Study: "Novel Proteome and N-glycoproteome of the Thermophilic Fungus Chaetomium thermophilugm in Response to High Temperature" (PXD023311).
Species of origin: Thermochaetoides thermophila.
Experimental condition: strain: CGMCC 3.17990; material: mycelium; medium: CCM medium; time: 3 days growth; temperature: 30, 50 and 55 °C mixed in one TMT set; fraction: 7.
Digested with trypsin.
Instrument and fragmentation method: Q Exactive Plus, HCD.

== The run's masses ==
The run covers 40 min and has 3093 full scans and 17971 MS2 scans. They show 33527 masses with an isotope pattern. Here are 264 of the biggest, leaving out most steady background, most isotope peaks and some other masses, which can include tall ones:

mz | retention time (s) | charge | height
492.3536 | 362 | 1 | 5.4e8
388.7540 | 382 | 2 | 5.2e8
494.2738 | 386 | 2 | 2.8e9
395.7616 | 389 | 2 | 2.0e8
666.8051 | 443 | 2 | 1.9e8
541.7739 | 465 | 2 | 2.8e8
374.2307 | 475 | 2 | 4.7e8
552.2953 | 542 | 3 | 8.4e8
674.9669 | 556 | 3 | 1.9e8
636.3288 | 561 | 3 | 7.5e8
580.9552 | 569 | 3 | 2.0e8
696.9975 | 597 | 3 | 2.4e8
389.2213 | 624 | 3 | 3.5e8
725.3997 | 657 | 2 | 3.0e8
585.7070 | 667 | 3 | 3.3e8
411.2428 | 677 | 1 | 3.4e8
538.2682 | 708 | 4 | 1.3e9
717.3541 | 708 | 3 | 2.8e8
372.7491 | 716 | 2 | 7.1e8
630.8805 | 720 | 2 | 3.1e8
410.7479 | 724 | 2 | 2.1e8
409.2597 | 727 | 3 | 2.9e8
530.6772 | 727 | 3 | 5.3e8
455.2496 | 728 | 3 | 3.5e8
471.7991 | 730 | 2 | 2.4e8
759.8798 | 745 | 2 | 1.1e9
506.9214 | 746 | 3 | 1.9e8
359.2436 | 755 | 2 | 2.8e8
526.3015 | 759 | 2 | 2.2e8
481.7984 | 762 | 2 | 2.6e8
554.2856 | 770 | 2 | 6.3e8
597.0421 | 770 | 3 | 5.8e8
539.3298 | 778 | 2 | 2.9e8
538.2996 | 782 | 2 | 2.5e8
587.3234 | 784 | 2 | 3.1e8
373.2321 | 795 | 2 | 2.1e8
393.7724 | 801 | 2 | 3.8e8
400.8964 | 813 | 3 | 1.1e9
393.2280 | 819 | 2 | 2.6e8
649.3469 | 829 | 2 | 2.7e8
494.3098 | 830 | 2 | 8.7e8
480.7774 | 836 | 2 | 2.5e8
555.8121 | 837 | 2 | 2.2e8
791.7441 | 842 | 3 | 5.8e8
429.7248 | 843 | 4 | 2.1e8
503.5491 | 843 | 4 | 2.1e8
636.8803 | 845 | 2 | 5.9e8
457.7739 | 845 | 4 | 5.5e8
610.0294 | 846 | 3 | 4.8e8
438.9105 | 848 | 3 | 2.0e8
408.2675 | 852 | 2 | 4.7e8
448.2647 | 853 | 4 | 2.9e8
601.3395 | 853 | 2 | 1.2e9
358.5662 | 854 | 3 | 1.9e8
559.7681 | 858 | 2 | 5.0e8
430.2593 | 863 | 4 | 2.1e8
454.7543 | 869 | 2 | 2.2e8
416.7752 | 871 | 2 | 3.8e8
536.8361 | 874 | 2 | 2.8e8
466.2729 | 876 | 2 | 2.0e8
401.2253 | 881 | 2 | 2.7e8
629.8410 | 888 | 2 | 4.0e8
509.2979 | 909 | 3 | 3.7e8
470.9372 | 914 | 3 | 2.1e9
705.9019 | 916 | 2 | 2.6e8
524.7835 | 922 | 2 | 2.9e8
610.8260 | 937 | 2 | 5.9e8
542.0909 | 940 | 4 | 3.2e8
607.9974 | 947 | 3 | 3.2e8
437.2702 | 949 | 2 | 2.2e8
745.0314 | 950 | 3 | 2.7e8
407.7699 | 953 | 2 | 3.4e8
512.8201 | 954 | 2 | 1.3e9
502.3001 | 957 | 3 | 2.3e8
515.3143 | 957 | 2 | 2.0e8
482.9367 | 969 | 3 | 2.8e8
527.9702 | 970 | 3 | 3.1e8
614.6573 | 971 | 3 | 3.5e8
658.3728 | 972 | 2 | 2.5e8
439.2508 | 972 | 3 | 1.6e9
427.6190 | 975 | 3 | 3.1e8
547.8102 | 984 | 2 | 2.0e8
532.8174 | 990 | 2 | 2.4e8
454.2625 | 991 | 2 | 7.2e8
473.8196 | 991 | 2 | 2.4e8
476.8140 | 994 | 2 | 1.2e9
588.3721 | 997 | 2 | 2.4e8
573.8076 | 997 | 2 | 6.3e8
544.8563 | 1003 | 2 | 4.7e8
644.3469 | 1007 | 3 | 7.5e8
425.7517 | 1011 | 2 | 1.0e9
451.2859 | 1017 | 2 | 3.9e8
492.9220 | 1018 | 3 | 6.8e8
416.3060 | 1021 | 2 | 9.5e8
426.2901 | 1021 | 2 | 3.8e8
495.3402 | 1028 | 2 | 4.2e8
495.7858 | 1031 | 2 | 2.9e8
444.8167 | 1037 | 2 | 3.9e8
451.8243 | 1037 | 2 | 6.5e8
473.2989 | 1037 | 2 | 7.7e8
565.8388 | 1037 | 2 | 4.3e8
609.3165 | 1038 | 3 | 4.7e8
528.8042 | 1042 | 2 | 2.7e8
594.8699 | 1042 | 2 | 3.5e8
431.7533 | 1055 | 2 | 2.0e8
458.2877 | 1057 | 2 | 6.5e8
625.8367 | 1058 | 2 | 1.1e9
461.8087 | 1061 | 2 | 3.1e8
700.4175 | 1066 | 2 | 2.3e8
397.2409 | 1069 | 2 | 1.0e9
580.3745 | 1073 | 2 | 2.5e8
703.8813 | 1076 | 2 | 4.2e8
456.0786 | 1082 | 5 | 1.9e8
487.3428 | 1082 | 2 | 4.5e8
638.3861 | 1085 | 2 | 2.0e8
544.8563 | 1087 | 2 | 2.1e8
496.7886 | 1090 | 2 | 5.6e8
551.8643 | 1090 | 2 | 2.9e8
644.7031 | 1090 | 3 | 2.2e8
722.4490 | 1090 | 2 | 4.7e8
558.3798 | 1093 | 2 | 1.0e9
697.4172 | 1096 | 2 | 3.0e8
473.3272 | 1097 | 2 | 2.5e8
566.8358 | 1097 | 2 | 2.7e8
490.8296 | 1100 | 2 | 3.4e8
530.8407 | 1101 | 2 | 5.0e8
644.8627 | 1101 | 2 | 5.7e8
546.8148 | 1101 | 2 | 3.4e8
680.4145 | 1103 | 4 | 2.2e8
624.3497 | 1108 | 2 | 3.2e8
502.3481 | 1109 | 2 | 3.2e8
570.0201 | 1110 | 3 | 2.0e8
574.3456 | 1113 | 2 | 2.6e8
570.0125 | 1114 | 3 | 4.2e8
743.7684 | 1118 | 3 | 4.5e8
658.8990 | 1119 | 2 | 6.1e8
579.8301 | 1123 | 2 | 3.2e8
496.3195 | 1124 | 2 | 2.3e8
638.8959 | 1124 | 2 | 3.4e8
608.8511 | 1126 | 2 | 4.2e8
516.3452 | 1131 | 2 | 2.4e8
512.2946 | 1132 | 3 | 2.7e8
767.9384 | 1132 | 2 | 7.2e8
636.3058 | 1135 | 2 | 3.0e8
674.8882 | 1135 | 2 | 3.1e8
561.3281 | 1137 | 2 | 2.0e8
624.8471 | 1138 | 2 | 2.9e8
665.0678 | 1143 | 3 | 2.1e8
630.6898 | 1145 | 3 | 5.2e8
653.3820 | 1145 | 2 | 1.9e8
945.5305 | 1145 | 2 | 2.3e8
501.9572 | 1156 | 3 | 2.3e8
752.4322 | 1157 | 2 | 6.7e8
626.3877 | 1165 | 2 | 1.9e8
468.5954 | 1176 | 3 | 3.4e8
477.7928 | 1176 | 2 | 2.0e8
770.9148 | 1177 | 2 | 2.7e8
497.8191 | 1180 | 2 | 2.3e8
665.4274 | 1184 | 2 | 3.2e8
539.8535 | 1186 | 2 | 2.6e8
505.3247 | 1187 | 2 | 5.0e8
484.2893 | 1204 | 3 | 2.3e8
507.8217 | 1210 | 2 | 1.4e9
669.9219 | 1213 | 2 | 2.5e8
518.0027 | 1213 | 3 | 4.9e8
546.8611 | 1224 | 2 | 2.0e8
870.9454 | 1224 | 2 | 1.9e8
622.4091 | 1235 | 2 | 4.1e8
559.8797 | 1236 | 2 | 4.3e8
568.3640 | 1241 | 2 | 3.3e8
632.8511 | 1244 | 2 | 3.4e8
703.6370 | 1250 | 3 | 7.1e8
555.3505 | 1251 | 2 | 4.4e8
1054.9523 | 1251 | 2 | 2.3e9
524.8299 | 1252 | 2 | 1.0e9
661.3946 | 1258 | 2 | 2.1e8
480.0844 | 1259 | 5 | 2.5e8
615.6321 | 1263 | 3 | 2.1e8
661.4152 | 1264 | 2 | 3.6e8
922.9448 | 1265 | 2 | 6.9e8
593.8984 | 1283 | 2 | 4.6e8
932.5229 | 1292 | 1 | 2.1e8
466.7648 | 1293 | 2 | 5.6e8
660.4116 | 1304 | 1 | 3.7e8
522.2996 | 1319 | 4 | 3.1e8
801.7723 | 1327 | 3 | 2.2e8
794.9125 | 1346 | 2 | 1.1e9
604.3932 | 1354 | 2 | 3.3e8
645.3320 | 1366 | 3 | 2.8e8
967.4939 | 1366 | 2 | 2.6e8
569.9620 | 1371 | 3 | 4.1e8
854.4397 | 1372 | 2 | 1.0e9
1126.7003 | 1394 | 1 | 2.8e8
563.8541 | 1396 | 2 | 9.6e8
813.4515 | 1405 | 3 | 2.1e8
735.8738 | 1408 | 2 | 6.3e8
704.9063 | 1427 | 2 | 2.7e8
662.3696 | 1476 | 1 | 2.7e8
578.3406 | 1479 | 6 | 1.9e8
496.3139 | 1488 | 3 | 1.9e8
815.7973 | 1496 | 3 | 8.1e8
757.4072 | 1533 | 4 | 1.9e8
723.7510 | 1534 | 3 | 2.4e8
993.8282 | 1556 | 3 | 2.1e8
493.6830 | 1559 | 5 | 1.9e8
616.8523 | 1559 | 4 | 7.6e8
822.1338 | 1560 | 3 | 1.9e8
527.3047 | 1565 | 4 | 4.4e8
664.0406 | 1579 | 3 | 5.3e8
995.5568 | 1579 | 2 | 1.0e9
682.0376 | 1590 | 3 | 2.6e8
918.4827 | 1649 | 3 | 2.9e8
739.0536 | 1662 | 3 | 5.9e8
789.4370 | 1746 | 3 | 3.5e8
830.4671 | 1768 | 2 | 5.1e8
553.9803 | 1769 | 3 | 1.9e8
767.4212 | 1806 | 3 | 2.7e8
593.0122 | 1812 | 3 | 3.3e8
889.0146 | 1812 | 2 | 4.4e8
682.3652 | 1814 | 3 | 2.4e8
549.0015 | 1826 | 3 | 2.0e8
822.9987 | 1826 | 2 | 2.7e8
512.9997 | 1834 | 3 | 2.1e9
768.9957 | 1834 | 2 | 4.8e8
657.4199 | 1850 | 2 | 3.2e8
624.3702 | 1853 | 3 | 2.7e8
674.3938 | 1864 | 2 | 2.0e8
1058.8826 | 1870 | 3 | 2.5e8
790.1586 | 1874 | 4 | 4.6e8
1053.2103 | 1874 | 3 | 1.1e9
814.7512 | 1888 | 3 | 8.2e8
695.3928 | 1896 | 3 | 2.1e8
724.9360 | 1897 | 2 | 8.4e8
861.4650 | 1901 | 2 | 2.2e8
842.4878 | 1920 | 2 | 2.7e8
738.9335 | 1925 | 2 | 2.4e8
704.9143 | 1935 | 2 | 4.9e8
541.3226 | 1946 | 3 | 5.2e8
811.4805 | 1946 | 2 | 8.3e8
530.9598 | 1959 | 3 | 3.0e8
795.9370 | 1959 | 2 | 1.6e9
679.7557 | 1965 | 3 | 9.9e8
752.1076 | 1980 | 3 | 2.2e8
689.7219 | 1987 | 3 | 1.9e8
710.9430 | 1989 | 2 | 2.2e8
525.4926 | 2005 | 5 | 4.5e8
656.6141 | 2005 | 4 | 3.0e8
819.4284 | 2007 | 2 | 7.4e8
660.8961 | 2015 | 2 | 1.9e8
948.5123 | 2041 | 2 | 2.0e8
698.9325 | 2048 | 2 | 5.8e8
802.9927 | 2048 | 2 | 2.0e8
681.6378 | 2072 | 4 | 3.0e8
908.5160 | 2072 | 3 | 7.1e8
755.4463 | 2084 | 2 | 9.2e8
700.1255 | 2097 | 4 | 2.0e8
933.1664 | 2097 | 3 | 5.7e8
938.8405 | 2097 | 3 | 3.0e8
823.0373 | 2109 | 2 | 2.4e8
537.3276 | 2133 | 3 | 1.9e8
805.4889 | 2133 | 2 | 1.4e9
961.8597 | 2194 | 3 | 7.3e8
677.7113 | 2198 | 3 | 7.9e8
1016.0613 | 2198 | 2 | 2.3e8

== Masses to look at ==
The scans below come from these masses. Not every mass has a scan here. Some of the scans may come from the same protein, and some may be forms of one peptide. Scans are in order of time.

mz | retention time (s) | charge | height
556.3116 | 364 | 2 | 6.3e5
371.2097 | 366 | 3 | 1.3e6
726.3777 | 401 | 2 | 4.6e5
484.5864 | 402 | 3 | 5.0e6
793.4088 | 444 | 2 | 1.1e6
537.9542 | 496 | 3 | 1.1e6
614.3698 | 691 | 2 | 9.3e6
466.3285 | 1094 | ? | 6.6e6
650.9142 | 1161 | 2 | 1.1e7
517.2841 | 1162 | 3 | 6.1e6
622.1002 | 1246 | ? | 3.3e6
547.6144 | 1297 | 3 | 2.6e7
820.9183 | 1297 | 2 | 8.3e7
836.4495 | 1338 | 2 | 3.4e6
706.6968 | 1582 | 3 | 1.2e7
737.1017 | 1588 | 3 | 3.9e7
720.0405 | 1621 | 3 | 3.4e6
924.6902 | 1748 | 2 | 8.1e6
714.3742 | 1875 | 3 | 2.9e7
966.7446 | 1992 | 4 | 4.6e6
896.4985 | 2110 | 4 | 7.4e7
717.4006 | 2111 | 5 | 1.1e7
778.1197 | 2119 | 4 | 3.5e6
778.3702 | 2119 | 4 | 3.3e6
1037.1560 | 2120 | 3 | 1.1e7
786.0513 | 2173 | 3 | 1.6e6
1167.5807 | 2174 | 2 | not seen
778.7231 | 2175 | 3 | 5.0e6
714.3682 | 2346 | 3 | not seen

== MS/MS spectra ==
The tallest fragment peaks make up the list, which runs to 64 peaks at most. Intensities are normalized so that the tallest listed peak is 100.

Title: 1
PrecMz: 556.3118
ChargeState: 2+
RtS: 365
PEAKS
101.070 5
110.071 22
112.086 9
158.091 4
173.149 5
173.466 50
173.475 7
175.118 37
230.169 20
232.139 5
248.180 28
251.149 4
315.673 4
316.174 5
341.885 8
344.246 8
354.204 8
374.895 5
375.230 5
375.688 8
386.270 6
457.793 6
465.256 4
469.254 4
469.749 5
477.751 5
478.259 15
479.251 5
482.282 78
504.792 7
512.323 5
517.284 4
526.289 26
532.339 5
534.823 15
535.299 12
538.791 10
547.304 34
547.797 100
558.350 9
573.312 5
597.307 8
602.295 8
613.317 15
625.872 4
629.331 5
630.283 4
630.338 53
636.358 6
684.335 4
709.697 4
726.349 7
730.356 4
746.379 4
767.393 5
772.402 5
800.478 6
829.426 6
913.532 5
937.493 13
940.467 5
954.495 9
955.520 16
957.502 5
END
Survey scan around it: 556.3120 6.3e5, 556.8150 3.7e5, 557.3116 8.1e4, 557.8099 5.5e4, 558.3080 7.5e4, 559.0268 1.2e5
Putative peptide: (tmt)-REDHLGR (near certain, 99%)
Source protein: E3 ubiquitin-protein ligase RSP5 (RSP5, G0S9J5, Chaetomium thermophilum)
Fragment ions: immonium H = 110.07, immonium R-NH3 = 112.09, y1-NH3 = 158.09, y1 = 175.12, whole tag = 230.17, y2 = 232.14, internal HL = 251.15, b4-NH3++ = 375.69, b1 = 386.27, y4-NH3 = 465.26, b6++ = 469.25, y4 = 482.28, precursor-H2O++ = 547.30, precursor-NH3++ = 547.80, y5 = 597.31, b3-NH3 = 613.32, b3 = 630.34, y6 = 726.35, b4 = 767.39, b6 = 937.49

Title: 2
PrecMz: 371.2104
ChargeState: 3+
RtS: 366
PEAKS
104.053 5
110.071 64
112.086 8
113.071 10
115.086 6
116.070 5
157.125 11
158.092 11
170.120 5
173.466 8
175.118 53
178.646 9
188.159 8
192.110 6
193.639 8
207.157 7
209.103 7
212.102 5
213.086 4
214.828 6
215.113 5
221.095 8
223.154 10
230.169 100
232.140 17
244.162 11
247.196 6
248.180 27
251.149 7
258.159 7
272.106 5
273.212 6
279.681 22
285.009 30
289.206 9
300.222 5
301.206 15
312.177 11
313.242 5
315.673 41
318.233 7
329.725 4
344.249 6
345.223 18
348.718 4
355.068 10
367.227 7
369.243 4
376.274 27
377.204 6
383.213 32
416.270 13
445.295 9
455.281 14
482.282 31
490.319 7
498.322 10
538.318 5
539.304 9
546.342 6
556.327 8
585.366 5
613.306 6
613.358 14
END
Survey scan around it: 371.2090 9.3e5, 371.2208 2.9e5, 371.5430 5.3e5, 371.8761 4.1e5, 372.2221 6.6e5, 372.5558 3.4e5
The same neutral mass as scan 1, at another charge and at about the same time. Recurring here: scan 1's y1, y2 and y4.
Putative peptide: (tmt)-REDHLGR (near certain, 99%)
Source protein: E3 ubiquitin-protein ligase RSP5 (RSP5, G0S9J5, Chaetomium thermophilum)
Fragment ions: immonium H = 110.07, immonium R-NH3 = 112.09, y1-NH3 = 158.09, y1 = 175.12, b1++ = 193.64, y2-NH3 = 215.11, whole tag = 230.17, y2 = 232.14, b2++ = 258.16, b3++ = 315.67, y3 = 345.22, y4 = 482.28, b3-NH3 = 613.31

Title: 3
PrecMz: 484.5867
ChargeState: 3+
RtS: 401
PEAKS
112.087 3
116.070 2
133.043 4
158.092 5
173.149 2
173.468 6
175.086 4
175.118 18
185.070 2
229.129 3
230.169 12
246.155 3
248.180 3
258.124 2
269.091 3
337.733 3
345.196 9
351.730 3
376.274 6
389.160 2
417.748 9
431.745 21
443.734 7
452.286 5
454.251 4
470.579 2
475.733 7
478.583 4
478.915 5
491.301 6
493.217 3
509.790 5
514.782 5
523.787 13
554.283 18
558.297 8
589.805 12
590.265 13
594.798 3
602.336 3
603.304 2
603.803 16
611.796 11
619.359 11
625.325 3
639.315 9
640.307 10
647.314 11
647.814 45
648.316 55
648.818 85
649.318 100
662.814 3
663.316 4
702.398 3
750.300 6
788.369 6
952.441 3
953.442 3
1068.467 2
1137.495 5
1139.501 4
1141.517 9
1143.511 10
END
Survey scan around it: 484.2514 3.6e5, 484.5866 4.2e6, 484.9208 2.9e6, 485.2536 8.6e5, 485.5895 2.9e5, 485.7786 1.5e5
Putative peptide: (tmt)-DK(tmt)C(cam)PSC(cam)AR (near certain, 99%)
Source protein: Aldehyde-forming enzyme-like protein (CTHT_0050960, G0SD93, Chaetomium thermophilum)
Fragment ions: immonium R-NH3 = 112.09, immonium C(cam) = 133.04, y1-NH3 = 158.09, y1 = 175.12, y2-NH3 = 229.13, whole tag = 230.17, y2 = 246.16, b1 = 345.20, b2++ = 351.73, y3-NH3 = 389.16, b3++ = 431.75, precursor-H2O+++ = 478.58, precursor-NH3+++ = 478.92, y4 = 493.22, b5-H2O++ = 514.78, b5++ = 523.79, y7++ = 554.28, y5 = 590.27, b6-H2O++ = 594.80, b6++ = 603.80, b7++ = 639.32, y6 = 750.30

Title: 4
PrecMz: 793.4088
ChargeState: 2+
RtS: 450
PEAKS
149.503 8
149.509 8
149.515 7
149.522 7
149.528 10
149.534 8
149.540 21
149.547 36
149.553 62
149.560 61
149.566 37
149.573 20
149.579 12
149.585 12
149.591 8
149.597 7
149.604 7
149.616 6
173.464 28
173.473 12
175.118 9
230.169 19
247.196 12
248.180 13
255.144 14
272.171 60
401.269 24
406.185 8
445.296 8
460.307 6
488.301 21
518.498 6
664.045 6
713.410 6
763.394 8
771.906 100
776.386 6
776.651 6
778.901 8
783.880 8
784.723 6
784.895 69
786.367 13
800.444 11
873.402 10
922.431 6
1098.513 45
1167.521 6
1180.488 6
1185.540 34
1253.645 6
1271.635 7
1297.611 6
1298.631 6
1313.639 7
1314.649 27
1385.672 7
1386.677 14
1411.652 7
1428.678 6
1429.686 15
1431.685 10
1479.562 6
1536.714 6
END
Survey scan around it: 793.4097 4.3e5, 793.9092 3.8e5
Putative peptide: none found

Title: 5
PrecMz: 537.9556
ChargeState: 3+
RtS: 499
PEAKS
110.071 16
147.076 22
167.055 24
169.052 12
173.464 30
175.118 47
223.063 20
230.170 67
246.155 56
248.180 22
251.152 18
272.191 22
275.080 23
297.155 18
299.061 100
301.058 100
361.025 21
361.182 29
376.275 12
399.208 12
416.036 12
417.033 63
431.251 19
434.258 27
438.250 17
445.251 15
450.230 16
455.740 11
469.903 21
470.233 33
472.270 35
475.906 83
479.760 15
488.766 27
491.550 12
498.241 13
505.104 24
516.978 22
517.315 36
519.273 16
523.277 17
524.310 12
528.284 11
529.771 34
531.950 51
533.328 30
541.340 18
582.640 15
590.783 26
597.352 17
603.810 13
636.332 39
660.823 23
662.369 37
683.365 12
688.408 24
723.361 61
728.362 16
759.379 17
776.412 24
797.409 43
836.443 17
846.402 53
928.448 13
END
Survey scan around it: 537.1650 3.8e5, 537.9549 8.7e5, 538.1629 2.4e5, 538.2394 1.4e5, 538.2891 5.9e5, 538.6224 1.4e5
Putative peptide: (tmt)-RDSSTLSVSSTSR (near certain, 99%)
Source protein: Repressor of RNA polymerase III transcription MAF1 (CTHT_0050980, G0SD95, Chaetomium thermophilum)
Fragment ions: y1 = 175.12, whole tag = 230.17, b2++ = 251.15, b6++ = 445.25, y4 = 450.23, b7-H2O++ = 479.76, b7++ = 488.77, precursor-H2O+++ = 531.95, y6 = 636.33, y7 = 723.36, b5-NH3 = 759.38, b5 = 776.41, y8 = 836.44

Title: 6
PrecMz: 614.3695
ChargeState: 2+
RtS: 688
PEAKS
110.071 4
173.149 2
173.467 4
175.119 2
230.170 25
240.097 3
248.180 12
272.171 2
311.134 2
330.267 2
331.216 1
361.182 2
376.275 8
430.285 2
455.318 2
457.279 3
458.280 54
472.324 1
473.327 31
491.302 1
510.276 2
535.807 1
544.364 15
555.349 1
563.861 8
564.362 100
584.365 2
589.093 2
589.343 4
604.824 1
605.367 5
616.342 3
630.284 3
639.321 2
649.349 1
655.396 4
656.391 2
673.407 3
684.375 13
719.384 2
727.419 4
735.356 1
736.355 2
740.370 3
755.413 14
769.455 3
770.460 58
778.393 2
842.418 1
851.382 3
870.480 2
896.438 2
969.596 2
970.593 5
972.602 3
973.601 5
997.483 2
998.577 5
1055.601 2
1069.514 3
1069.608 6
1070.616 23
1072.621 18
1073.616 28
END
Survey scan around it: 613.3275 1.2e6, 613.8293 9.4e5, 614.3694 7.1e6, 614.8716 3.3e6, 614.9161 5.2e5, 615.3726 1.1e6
Putative peptide: none found

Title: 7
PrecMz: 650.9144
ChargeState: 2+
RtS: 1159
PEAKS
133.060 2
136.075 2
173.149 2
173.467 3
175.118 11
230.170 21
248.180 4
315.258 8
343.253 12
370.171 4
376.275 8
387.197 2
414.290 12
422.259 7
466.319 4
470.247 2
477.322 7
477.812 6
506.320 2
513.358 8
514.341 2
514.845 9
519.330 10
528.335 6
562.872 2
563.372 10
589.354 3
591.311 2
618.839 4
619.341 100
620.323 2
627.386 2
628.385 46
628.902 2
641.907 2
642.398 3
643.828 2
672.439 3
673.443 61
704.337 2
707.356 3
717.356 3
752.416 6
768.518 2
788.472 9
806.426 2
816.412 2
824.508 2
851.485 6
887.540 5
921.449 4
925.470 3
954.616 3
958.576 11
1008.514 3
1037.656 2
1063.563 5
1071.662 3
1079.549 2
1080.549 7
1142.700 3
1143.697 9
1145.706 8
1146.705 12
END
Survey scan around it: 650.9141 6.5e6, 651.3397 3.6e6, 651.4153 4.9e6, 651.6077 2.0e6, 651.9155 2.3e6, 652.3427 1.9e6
Putative peptide: (tmt)-IAVDPVTK(tmt) (near certain, 99%)
Source protein: S-adenosyl-L-methionine-dependent methyltransferase (CTHT_0037410, G0S7Y2, Chaetomium thermophilum)
Fragment ions: whole tag = 230.17, a1 = 315.26, b1 = 343.25, y1 = 376.28, b2 = 414.29, y2 = 477.32, b3 = 513.36, b4 = 628.39, precursor-H2O++ = 641.91, precursor-NH3++ = 642.40, y4 = 673.44, y5 = 788.47, b6 = 824.51, y6 = 887.54, y7 = 958.58

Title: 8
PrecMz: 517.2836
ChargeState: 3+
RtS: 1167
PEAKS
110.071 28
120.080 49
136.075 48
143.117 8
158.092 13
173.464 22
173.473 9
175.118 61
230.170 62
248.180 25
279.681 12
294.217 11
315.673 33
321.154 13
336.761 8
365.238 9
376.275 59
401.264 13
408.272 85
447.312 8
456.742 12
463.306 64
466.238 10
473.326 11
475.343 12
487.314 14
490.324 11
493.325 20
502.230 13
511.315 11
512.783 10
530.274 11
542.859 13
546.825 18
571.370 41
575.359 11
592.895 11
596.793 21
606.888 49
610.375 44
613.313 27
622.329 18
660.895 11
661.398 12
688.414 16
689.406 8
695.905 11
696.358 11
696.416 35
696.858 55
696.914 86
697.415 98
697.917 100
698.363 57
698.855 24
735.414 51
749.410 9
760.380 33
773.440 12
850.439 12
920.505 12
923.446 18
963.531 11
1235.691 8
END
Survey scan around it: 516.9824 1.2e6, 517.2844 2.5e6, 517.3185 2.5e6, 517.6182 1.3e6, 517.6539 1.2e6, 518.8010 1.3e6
Putative peptide: (tmt)-ERDFYFSK(tmt) (near certain, 99%)
Source protein: Putative microtubule binding protein (CTHT_0022150, G0S410, Chaetomium thermophilum)
Fragment ions: immonium F = 120.08, immonium Y = 136.08, whole tag = 230.17, b3++ = 315.67, y1 = 376.28, y2 = 463.31, a2 = 487.31, y3 = 610.38, b3-NH3 = 613.31, b4-NH3 = 760.38, y4 = 773.44, y5 = 920.51, b5-NH3 = 923.45

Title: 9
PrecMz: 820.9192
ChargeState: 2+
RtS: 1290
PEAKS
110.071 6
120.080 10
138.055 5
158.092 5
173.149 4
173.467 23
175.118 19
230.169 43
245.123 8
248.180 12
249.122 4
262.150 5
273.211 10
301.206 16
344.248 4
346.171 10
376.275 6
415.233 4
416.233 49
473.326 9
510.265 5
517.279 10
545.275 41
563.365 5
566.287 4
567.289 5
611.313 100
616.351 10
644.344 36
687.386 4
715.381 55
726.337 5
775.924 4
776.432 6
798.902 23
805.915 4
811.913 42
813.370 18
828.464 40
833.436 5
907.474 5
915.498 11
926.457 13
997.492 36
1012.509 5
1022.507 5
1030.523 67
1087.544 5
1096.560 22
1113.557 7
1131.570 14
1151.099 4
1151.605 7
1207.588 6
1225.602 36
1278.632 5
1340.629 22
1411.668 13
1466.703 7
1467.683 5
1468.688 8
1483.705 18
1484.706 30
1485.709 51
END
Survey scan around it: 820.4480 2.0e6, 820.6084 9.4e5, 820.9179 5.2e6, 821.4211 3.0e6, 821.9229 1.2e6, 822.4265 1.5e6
Putative peptide: (tmt)-ADEVAISDTFTSR (near certain, 99%)
Source protein: Putative cell wall protein (CTHT_0063570, G0SEF6, Chaetomium thermophilum)
Fragment ions: immonium F = 120.08, y1-NH3 = 158.09, y1 = 175.12, whole tag = 230.17, y2-NH3 = 245.12, internal TF = 249.12, y2 = 262.15, a1 = 273.21, b1 = 301.21, y3-NH3 = 346.17, b2 = 416.23, y4 = 510.27, a3 = 517.28, b3 = 545.28, y5 = 611.31, a4 = 616.35, b4 = 644.34, a5 = 687.39, b5 = 715.38, y6 = 726.34, precursor-H2O++ = 811.91, y7 = 813.37, b6 = 828.46, b7 = 915.50, y8 = 926.46, y9 = 997.49, b8-H2O = 1012.51, b8 = 1030.52, y10 = 1096.56, b9-H2O = 1113.56, b9 = 1131.57, y11-H2O = 1207.59, y11 = 1225.60, b10 = 1278.63, y12 = 1340.63

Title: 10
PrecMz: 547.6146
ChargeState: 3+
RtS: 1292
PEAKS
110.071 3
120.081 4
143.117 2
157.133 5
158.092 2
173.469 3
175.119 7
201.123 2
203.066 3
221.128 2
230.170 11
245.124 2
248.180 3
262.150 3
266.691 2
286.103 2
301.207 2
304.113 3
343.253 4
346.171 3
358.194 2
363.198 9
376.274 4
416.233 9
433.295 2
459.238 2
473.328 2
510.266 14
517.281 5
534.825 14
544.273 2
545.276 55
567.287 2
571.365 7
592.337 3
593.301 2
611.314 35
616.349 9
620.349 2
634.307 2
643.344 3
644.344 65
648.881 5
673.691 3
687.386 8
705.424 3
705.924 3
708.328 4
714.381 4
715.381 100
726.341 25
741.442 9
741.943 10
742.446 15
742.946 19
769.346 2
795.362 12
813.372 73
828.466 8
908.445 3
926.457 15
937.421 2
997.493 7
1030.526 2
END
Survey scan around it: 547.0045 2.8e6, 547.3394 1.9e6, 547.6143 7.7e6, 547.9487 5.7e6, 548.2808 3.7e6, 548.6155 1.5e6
The same neutral mass as scan 9, at another charge and at about the same time. Recurring here: scan 9's y1, y2, y4, y5, y6, y7, y8 and y9.
Putative peptide: (tmt)-ADEVAISDTFTSR (near certain, 99%)
Source protein: Putative cell wall protein (CTHT_0063570, G0SEF6, Chaetomium thermophilum)
Fragment ions: immonium F = 120.08, y1-NH3 = 158.09, y1 = 175.12, internal IS = 201.12, internal SD = 203.07, whole tag = 230.17, y2-NH3 = 245.12, y2 = 262.15, internal SDT-H2O = 286.10, b1 = 301.21, internal SDT = 304.11, y3-NH3 = 346.17, y3 = 363.20, b2 = 416.23, y4 = 510.27, a3 = 517.28, b3 = 545.28, y5-H2O = 593.30, y5 = 611.31, a4 = 616.35, b4 = 644.34, a5 = 687.39, y6-H2O = 708.33, b5 = 715.38, y6 = 726.34, y7-H2O = 795.36, y7 = 813.37, b6 = 828.47, y8-H2O = 908.45, y8 = 926.46, y9 = 997.49, b8 = 1030.53

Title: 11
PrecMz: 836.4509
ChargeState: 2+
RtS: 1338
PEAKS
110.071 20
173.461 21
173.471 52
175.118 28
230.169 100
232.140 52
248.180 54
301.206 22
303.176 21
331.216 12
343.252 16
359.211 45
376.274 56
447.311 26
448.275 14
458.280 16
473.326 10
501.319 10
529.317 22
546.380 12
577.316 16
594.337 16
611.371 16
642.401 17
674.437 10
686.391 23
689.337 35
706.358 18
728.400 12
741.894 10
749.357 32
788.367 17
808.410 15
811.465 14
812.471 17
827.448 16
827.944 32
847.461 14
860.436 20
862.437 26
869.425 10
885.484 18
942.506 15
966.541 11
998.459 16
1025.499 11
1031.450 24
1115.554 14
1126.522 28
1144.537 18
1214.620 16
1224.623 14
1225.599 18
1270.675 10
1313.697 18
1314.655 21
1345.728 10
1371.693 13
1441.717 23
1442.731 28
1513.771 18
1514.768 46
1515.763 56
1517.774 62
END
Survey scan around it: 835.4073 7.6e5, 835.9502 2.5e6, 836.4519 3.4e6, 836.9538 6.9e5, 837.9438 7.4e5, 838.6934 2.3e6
Putative peptide: (tmt)-AFEEYEQVAK(tmt) (near certain, 99%)
Source protein: Uncharacterized protein (CTHT_0041100, G0SA59, Chaetomium thermophilum)
Fragment ions: whole tag = 230.17, b1 = 301.21, y1 = 376.27, y2 = 447.31, b2 = 448.28, y3 = 546.38, b3 = 577.32, y4 = 674.44, b4 = 706.36, precursor-H2O++ = 827.45, precursor-NH3++ = 827.94, b5 = 869.43, y6 = 966.54, b6 = 998.46, b7 = 1126.52, y8 = 1224.62, b8 = 1225.60, y9 = 1371.69

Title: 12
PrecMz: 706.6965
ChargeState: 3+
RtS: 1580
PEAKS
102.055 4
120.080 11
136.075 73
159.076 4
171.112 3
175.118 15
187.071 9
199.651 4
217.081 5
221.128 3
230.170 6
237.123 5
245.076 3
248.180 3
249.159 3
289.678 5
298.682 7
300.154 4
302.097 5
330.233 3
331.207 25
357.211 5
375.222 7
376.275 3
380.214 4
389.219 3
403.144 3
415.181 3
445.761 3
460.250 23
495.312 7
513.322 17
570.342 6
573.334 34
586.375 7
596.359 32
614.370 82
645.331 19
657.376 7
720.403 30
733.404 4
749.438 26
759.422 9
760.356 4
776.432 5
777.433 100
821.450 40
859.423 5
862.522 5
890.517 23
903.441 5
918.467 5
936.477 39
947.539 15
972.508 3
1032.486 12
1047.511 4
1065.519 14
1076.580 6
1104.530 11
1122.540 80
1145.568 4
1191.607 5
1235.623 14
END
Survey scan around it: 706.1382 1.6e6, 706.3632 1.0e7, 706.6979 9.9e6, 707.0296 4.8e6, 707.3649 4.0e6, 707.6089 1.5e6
Putative peptide: no reliable match

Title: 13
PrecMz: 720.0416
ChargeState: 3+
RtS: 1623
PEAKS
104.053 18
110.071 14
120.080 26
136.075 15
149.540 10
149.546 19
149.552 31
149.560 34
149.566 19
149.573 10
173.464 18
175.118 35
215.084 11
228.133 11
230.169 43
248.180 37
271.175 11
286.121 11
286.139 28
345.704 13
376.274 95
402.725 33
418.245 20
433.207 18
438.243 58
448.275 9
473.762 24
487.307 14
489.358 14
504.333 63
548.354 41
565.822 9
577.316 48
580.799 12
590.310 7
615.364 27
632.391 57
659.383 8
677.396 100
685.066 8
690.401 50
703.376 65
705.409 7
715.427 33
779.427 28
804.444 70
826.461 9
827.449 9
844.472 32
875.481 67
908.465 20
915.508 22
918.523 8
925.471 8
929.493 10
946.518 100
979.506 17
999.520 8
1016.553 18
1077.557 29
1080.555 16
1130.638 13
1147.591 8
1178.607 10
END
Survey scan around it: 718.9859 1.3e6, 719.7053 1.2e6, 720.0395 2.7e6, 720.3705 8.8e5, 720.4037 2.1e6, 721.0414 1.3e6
Putative peptide: (tmt)-FAELNAAMTAEM(ox)QQK(tmt) via the M+1 peak (near certain, 99%)
Source protein: Mitochondrial import inner membrane translocase subunit (CTHT_0070900, G0SFI0, Chaetomium thermophilum)
Fragment ions: immonium M = 104.05, immonium F = 120.08, internal LN = 228.13, whole tag = 230.17, y1 = 376.27, b2 = 448.28, y2-NH3 = 487.31, y2 = 504.33, b3 = 577.32, y3-NH3 = 615.36, y3 = 632.39, b4 = 690.40, y4-CH4SO = 715.43, y4 = 779.43, b5 = 804.44, y5-CH4SO = 844.47, b6 = 875.48, y5 = 908.47, y6-CH4SO = 915.51, a7 = 918.52, b7-NH3 = 929.49, b7 = 946.52, y6 = 979.51, y7-CH4SO = 1016.55, b8 = 1077.56, y7 = 1080.56, y8-CH4SO = 1147.59, b9 = 1178.61

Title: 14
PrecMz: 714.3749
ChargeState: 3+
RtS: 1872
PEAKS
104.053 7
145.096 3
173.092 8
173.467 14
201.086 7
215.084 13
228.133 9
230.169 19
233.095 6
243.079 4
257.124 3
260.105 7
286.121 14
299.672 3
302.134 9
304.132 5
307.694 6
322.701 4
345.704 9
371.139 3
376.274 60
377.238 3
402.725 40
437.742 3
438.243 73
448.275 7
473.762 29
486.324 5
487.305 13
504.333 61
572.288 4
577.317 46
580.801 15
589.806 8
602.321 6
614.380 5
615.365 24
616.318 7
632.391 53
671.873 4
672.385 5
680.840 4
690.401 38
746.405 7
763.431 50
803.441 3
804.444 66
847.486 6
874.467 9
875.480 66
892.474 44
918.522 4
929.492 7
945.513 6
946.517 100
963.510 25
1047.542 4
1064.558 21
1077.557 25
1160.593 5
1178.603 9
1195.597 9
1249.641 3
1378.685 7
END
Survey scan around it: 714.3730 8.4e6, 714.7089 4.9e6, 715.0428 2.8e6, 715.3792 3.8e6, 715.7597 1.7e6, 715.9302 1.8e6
Putative peptide: (tmt)-FAELNAAMTAEMQQK(tmt) (near certain, 99%)
Source protein: Mitochondrial import inner membrane translocase subunit (CTHT_0070900, G0SFI0, Chaetomium thermophilum)
Fragment ions: immonium M = 104.05, internal TA-CO = 145.10, internal TA = 173.09, internal AE = 201.09, internal MT-H2O = 215.08, internal LN = 228.13, whole tag = 230.17, internal MT = 233.10, internal QQ = 257.12, internal MQ = 260.11, internal AMT-H2O = 286.12, internal TAE = 302.13, internal AMT = 304.13, y1 = 376.27, b1 = 377.24, b2 = 448.28, y2-H2O = 486.32, y2-NH3 = 487.31, y2 = 504.33, b3 = 577.32, y3-H2O = 614.38, y3-NH3 = 615.37, y3 = 632.39, b4-H2O = 672.39, b4 = 690.40, y4-NH3 = 746.41, y4 = 763.43, b5 = 804.44, a6 = 847.49, y5-H2O = 874.47, b6 = 875.48, y5 = 892.47, a7 = 918.52, b7-NH3 = 929.49, b7 = 946.52, y6 = 963.51, y7 = 1064.56, b8 = 1077.56, b9-H2O = 1160.59, b9 = 1178.60, y8 = 1195.60, b10 = 1249.64, b11 = 1378.69

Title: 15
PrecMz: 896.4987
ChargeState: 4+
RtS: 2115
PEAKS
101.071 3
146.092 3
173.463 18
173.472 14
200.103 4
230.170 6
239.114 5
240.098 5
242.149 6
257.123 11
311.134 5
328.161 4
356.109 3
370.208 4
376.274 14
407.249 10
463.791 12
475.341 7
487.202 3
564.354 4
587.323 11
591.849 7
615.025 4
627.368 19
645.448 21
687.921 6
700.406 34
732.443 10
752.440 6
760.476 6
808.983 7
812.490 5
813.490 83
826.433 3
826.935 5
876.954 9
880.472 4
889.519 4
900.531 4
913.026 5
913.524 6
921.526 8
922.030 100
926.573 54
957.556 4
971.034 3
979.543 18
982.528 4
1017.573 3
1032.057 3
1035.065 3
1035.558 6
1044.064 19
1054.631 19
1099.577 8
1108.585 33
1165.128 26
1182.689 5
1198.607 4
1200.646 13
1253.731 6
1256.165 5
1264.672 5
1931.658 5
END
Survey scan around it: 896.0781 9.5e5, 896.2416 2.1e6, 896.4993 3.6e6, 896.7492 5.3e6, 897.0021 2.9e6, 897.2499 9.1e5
Putative peptide: (tmt)-DIELLIQQAIEEDPELEK(tmt)QEDGLVK(tmt) via the M+1 peak (near certain, 99%)
Source protein: Putative microtubule binding protein (CTHT_0022150, G0S410, Chaetomium thermophilum)
Fragment ions: immonium Q = 101.07, internal QA = 200.10, whole tag = 230.17, internal IQ = 242.15, internal QQ = 257.12, internal QQA = 328.16, internal IQQ = 370.21, y1 = 376.27, y2 = 475.34, internal IEED = 487.20, b3 = 587.32, y12+++ = 615.03, y4 = 645.45, y8++ = 687.92, b4 = 700.41, y9++ = 752.44, y5 = 760.48, y10++ = 808.98, b5 = 813.49, y6 = 889.52, y12-H2O++ = 913.03, y12-NH3++ = 913.52, y12++ = 922.03, b6 = 926.57, y13-NH3++ = 971.03, y13++ = 979.54, y7 = 1017.57, y14-H2O++ = 1035.07, y14-NH3++ = 1035.56, y14++ = 1044.06, b7 = 1054.63, y15-H2O++ = 1099.58, y15++ = 1108.59, y16++ = 1165.13, b8 = 1182.69, y17++ = 1200.65, b9 = 1253.73, y18-NH3++ = 1256.17, y18++ = 1264.67

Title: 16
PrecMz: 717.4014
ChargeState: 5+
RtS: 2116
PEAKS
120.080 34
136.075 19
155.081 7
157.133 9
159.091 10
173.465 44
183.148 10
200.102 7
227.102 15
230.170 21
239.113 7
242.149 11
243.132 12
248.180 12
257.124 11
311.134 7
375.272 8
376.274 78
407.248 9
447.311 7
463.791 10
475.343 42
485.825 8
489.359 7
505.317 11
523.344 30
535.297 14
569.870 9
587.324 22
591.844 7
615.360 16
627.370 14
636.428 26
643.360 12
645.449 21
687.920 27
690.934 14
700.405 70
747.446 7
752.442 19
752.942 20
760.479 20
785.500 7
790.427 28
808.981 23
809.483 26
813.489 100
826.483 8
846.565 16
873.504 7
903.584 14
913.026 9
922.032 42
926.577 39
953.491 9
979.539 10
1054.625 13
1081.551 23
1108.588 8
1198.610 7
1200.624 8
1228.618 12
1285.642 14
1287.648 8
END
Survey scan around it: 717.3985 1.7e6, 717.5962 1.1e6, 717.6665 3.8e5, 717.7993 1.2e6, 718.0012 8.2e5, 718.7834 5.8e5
Putative peptide: (tmt)-DIELLIQQAIEEDPELEK(tmt)QEDGLVK(tmt) via the M+1 peak (near certain, 99%)
Source protein: Putative microtubule binding protein (CTHT_0022150, G0S410, Chaetomium thermophilum)
Fragment ions: internal QA = 200.10, internal PE = 227.10, whole tag = 230.17, internal IQ = 242.15, internal IE = 243.13, internal QQ = 257.12, y1 = 376.27, y2 = 475.34, b3 = 587.32, internal EK(tmt)Q = 615.36, y4 = 645.45, y8++ = 687.92, b4 = 700.41, y9++ = 752.44, y9++ 13C = 752.94, y5 = 760.48, a5 = 785.50, y10++ = 808.98, y10++ 13C = 809.48, b5 = 813.49, internal PELEK(tmt) = 826.48, y11++ = 873.50, y12-H2O++ = 913.03, y12++ = 922.03, b6 = 926.58, y13++ = 979.54, b7 = 1054.63, y15++ = 1108.59

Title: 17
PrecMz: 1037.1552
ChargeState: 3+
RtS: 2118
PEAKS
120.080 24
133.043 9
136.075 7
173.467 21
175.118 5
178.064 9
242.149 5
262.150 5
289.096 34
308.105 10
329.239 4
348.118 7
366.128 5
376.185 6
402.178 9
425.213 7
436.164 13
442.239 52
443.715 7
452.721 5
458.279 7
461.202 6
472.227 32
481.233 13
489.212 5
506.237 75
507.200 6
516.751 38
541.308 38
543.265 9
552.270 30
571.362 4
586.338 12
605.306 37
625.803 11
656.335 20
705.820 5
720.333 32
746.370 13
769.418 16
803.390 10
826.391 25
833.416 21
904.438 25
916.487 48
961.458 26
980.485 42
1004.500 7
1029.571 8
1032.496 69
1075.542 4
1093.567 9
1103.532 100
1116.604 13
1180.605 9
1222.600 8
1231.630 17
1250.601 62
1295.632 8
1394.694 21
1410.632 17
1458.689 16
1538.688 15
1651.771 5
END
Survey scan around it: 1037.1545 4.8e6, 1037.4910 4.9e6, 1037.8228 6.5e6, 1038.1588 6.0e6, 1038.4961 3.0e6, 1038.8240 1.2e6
Putative peptide: (tmt)-VEQC(cam)GTGAAFC(cam)QIYDSIFLDVPM(ox)SR (near certain, 99%)
Source protein: Putative microtubule binding protein (CTHT_0022150, G0S410, Chaetomium thermophilum)
Fragment ions: immonium F = 120.08, immonium C(cam) = 133.04, immonium Y = 136.08, y1 = 175.12, internal QI = 242.15, y2 = 262.15, internal QC(cam) = 289.10, internal FC(cam) = 308.11, b1 = 329.24, internal YDS-H2O = 348.12, internal YDS = 366.13, internal FLD = 376.19, internal C(cam)QI = 402.18, internal FC(cam)Q = 436.16, y4-CH4SO = 442.24, b2 = 458.28, y4-NH3 = 489.21, y4 = 506.24, internal AFC(cam)Q = 507.20, y5-CH4SO = 541.31, b3 = 586.34, y5 = 605.31, y6-CH4SO = 656.34, y6 = 720.33, b4 = 746.37, y7-CH4SO = 769.42, b5 = 803.39, y7 = 833.42, b6 = 904.44, y8-CH4SO = 916.49, b7 = 961.46, y8 = 980.49, a8 = 1004.50, y9-CH4SO = 1029.57, b8 = 1032.50, a9 = 1075.54, y9 = 1093.57, b9 = 1103.53, y10-CH4SO = 1116.60, y10 = 1180.61, a10 = 1222.60, y11-CH4SO = 1231.63, b10 = 1250.60, y11 = 1295.63, y12-CH4SO = 1394.69, b11 = 1410.63, y12 = 1458.69, b12 = 1538.69, b13 = 1651.77

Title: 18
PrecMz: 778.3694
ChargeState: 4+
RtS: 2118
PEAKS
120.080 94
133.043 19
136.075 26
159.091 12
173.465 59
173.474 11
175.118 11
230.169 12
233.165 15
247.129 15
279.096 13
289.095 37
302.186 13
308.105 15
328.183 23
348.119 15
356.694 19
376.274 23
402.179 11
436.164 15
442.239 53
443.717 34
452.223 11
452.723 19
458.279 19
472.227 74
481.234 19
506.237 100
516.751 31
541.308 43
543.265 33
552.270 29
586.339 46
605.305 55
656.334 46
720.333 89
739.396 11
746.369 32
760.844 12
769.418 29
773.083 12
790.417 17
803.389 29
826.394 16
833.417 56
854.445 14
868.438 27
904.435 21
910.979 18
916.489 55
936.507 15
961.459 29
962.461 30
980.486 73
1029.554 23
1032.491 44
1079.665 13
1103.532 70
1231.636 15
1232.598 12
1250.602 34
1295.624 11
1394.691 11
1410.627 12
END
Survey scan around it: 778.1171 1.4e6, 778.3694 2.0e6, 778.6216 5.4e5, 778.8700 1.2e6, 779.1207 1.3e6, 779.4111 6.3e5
Putative peptide: (tmt)-VEQC(cam)GTGAAFC(cam)QIYDSIFLDVPM(ox)SR via the M+1 peak (near certain, 98%)
Source protein: Putative microtubule binding protein (CTHT_0022150, G0S410, Chaetomium thermophilum)
Fragment ions: immonium F = 120.08, immonium C(cam) = 133.04, immonium Y = 136.08, y1 = 175.12, whole tag = 230.17, internal YD = 279.10, internal QC(cam) = 289.10, internal FC(cam) = 308.11, internal LDV = 328.18, internal C(cam)QI = 402.18, internal FC(cam)Q = 436.16, y4-CH4SO = 442.24, b2 = 458.28, y4 = 506.24, y5-CH4SO = 541.31, b3 = 586.34, y5 = 605.31, y6-CH4SO = 656.33, y6 = 720.33, b4 = 746.37, y7-CH4SO = 769.42, b5 = 803.39, y7 = 833.42, b6 = 904.44, y8-CH4SO = 916.49, b7 = 961.46, b7 13C = 962.46, y8 = 980.49, b8 = 1032.49, b9 = 1103.53, b10-H2O = 1232.60, b10 = 1250.60, y11 = 1295.62, y12-CH4SO = 1394.69, b11 = 1410.63

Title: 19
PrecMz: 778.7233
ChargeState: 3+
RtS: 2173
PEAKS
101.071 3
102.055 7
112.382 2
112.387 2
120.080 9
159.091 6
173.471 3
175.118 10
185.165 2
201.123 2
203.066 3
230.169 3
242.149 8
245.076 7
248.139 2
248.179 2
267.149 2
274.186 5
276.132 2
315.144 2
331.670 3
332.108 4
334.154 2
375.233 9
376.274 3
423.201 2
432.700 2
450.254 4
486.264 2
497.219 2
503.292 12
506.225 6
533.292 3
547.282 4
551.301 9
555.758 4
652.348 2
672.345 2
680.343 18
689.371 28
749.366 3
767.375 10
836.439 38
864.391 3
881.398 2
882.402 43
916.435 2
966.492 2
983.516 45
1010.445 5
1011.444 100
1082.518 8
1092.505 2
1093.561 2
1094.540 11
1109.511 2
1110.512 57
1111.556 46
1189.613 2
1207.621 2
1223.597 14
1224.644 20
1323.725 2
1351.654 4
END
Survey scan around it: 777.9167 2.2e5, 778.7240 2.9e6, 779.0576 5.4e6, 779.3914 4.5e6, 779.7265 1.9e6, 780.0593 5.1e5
Putative peptide: (tmt)-GYTESDEVIQFFWQTVR (near certain, 99%)
Source protein: E3 ubiquitin-protein ligase RSP5 (RSP5, G0S9J5, Chaetomium thermophilum)
Fragment ions: immonium Q = 101.07, immonium E = 102.06, immonium F = 120.08, immonium W = 159.09, y1 = 175.12, internal TV = 201.12, internal SD = 203.07, whole tag = 230.17, internal IQ = 242.15, internal DE = 245.08, internal QF-CO = 248.14, y2 = 274.19, internal QF = 276.13, internal WQ = 315.14, internal ESD = 332.11, internal FW = 334.15, y3 = 375.23, internal QFF = 423.20, b2 = 450.25, y4-NH3 = 486.26, y4 = 503.29, b3-H2O = 533.29, y8-H2O++ = 547.28, b3 = 551.30, a4 = 652.35, y5-NH3 = 672.35, b4 = 680.34, y5 = 689.37, b5-H2O = 749.37, b5 = 767.38, y6 = 836.44, b6-H2O = 864.39, b6 = 882.40, y7 = 983.52, b7 = 1011.44, a8 = 1082.52, b8-H2O = 1092.51, y8-H2O = 1093.56, y8-NH3 = 1094.54, b8 = 1110.51, y8 = 1111.56, y9-NH3 = 1207.62, b9 = 1223.60, y9 = 1224.64, y10 = 1323.73, b10 = 1351.65

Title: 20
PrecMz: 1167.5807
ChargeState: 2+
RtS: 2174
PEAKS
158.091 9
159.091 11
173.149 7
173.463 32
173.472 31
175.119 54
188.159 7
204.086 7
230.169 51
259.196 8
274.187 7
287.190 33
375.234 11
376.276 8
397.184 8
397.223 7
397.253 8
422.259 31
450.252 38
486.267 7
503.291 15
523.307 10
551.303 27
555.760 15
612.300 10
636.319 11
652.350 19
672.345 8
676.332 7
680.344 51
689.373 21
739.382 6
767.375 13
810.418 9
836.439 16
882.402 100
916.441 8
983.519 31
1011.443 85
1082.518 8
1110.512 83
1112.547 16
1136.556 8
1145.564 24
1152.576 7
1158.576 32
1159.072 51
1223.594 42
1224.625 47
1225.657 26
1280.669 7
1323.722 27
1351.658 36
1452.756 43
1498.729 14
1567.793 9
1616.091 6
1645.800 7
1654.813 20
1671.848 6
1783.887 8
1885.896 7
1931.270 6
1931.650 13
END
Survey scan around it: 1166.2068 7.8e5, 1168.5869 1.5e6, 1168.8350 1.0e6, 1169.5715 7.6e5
The same neutral mass as scan 19, in a different charge state and at about the same time. The peaks in common include that scan's y1, y2, y3, y4, y5, y6, y7 and y10.
Putative peptide: (tmt)-GYTESDEVIQFFWQTVR (near certain, 99%)
Source protein: E3 ubiquitin-protein ligase RSP5 (RSP5, G0S9J5, Chaetomium thermophilum)
Fragment ions: y1-NH3 = 158.09, immonium W = 159.09, y1 = 175.12, whole tag = 230.17, a1 = 259.20, y2 = 274.19, b1 = 287.19, y3 = 375.23, a2 = 422.26, b2 = 450.25, y4-NH3 = 486.27, y4 = 503.29, a3 = 523.31, b3 = 551.30, a4 = 652.35, y5-NH3 = 672.35, b4 = 680.34, y5 = 689.37, a5 = 739.38, b5 = 767.38, y6 = 836.44, b6 = 882.40, y7 = 983.52, b7 = 1011.44, a8 = 1082.52, b8 = 1110.51, precursor-H2O++ = 1158.58, precursor-NH3++ = 1159.07, b9 = 1223.59, y10 = 1323.72, b10 = 1351.66, y11 = 1452.76, b11 = 1498.73, y12 = 1567.79, b12 = 1645.80, y13 = 1654.81, y14 = 1783.89

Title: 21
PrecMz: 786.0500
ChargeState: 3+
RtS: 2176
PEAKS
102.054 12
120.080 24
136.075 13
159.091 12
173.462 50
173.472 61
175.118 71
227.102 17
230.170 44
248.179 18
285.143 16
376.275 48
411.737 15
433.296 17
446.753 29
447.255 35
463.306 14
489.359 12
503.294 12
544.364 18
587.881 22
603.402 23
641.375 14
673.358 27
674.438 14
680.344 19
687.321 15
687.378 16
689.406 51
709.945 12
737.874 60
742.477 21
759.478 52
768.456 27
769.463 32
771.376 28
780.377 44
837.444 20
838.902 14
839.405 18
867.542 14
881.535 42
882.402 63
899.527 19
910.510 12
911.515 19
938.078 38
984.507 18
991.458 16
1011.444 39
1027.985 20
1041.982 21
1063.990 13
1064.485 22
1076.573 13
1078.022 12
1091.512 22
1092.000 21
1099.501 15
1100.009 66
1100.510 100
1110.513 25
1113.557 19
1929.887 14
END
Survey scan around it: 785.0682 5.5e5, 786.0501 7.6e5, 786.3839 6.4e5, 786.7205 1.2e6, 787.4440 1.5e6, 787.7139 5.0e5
Putative peptide: unknown

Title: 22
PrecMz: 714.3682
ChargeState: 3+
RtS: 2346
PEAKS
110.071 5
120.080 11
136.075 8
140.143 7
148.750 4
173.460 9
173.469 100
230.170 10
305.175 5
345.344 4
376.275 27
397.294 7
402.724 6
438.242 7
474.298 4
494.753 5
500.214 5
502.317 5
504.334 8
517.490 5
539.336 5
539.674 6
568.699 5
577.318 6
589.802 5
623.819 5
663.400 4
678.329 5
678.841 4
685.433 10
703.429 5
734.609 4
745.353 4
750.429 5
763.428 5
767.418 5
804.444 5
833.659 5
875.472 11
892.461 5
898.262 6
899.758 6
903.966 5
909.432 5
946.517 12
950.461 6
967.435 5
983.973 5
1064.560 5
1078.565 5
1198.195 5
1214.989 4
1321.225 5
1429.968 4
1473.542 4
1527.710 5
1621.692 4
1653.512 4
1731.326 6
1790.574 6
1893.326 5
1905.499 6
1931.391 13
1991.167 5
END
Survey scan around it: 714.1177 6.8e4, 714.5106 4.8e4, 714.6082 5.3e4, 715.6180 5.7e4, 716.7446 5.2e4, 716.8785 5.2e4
The same precursor as scan 14, but 8 min later. Recurring here: that scan's b3, b5, b6, b7, y1, y2, y4 and y7.
Putative peptide: (tmt)-FAELNAAMTAEMQQK(tmt) (very likely, 90%)
Source protein: Mitochondrial import inner membrane translocase subunit (CTHT_0070900, G0SFI0, Chaetomium thermophilum)
Fragment ions: immonium F = 120.08, whole tag = 230.17, y1 = 376.28, y2 = 504.33, b3 = 577.32, y4 = 763.43, b5 = 804.44, b6 = 875.47, b7 = 946.52, y7 = 1064.56

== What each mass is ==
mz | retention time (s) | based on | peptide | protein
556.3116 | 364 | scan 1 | (tmt)-REDHLGR | RSP5
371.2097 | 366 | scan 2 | (tmt)-REDHLGR | RSP5
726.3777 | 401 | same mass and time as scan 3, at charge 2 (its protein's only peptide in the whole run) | (tmt)-DK(tmt)C(cam)PSC(cam)AR | Aldehyde-forming enzyme-like protein (G0SD93) (rests on one peptide)
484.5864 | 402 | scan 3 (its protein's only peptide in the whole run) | (tmt)-DK(tmt)C(cam)PSC(cam)AR | Aldehyde-forming enzyme-like protein (G0SD93) (rests on one peptide)
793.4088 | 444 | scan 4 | no label | -
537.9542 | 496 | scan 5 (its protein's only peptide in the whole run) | (tmt)-RDSSTLSVSSTSR | Repressor of RNA polymerase III transcription MAF1 (G0SD95) (rests on one peptide)
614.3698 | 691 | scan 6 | no label | -
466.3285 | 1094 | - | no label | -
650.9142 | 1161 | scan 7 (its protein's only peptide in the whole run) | (tmt)-IAVDPVTK(tmt) | S-adenosyl-L-methionine-dependent methyltransferase (G0S7Y2) (rests on one peptide)
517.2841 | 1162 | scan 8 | (tmt)-ERDFYFSK(tmt) | Putative microtubule binding protein (G0S410)
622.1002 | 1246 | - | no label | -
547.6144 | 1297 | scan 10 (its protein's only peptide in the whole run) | (tmt)-ADEVAISDTFTSR | Putative cell wall protein (G0SEF6) (rests on one peptide)
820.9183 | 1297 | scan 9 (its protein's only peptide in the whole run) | (tmt)-ADEVAISDTFTSR | Putative cell wall protein (G0SEF6) (rests on one peptide)
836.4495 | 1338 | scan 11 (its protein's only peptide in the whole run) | (tmt)-AFEEYEQVAK(tmt) | Uncharacterized protein (G0SA59) (rests on one peptide)
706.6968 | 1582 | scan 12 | no label | -
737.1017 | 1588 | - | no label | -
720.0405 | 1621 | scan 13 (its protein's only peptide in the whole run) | (tmt)-FAELNAAMTAEM(ox)QQK(tmt) via the M+1 peak | Mitochondrial import inner membrane translocase subunit (G0SFI0) (rests on one peptide)
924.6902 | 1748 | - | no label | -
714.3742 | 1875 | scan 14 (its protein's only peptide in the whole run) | (tmt)-FAELNAAMTAEMQQK(tmt) | Mitochondrial import inner membrane translocase subunit (G0SFI0) (rests on one peptide)
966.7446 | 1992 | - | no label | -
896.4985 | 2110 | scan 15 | (tmt)-DIELLIQQAIEEDPELEK(tmt)QEDGLVK(tmt) via the M+1 peak | Putative microtubule binding protein (G0S410)
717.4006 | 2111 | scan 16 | (tmt)-DIELLIQQAIEEDPELEK(tmt)QEDGLVK(tmt) via the M+1 peak | Putative microtubule binding protein (G0S410)
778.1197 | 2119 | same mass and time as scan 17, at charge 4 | (tmt)-VEQC(cam)GTGAAFC(cam)QIYDSIFLDVPM(ox)SR | Putative microtubule binding protein (G0S410)
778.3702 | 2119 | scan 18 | (tmt)-VEQC(cam)GTGAAFC(cam)QIYDSIFLDVPM(ox)SR via the M+1 peak | Putative microtubule binding protein (G0S410)
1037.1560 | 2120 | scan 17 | (tmt)-VEQC(cam)GTGAAFC(cam)QIYDSIFLDVPM(ox)SR | Putative microtubule binding protein (G0S410)
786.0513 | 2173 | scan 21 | no label | -
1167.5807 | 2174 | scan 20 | (tmt)-GYTESDEVIQFFWQTVR | RSP5
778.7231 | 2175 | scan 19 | (tmt)-GYTESDEVIQFFWQTVR | RSP5
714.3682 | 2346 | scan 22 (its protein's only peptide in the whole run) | (tmt)-FAELNAAMTAEMQQK(tmt) | Mitochondrial import inner membrane translocase subunit (G0SFI0) (rests on one peptide)

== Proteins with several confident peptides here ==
- Scans 1, 2, 19 and 20: 2 peptides of E3 ubiquitin-protein ligase RSP5 (RSP5, G0S9J5, Chaetomium thermophilum). These scans cover residues 256-262 and 718-734 of its 820 residues.
- Scans 8, 15, 16, 17 and 18: 3 peptides of Putative microtubule binding protein (CTHT_0022150, G0S410, Chaetomium thermophilum). These scans cover residues 23-47, 193-200 and 203-227 of its 255 residues.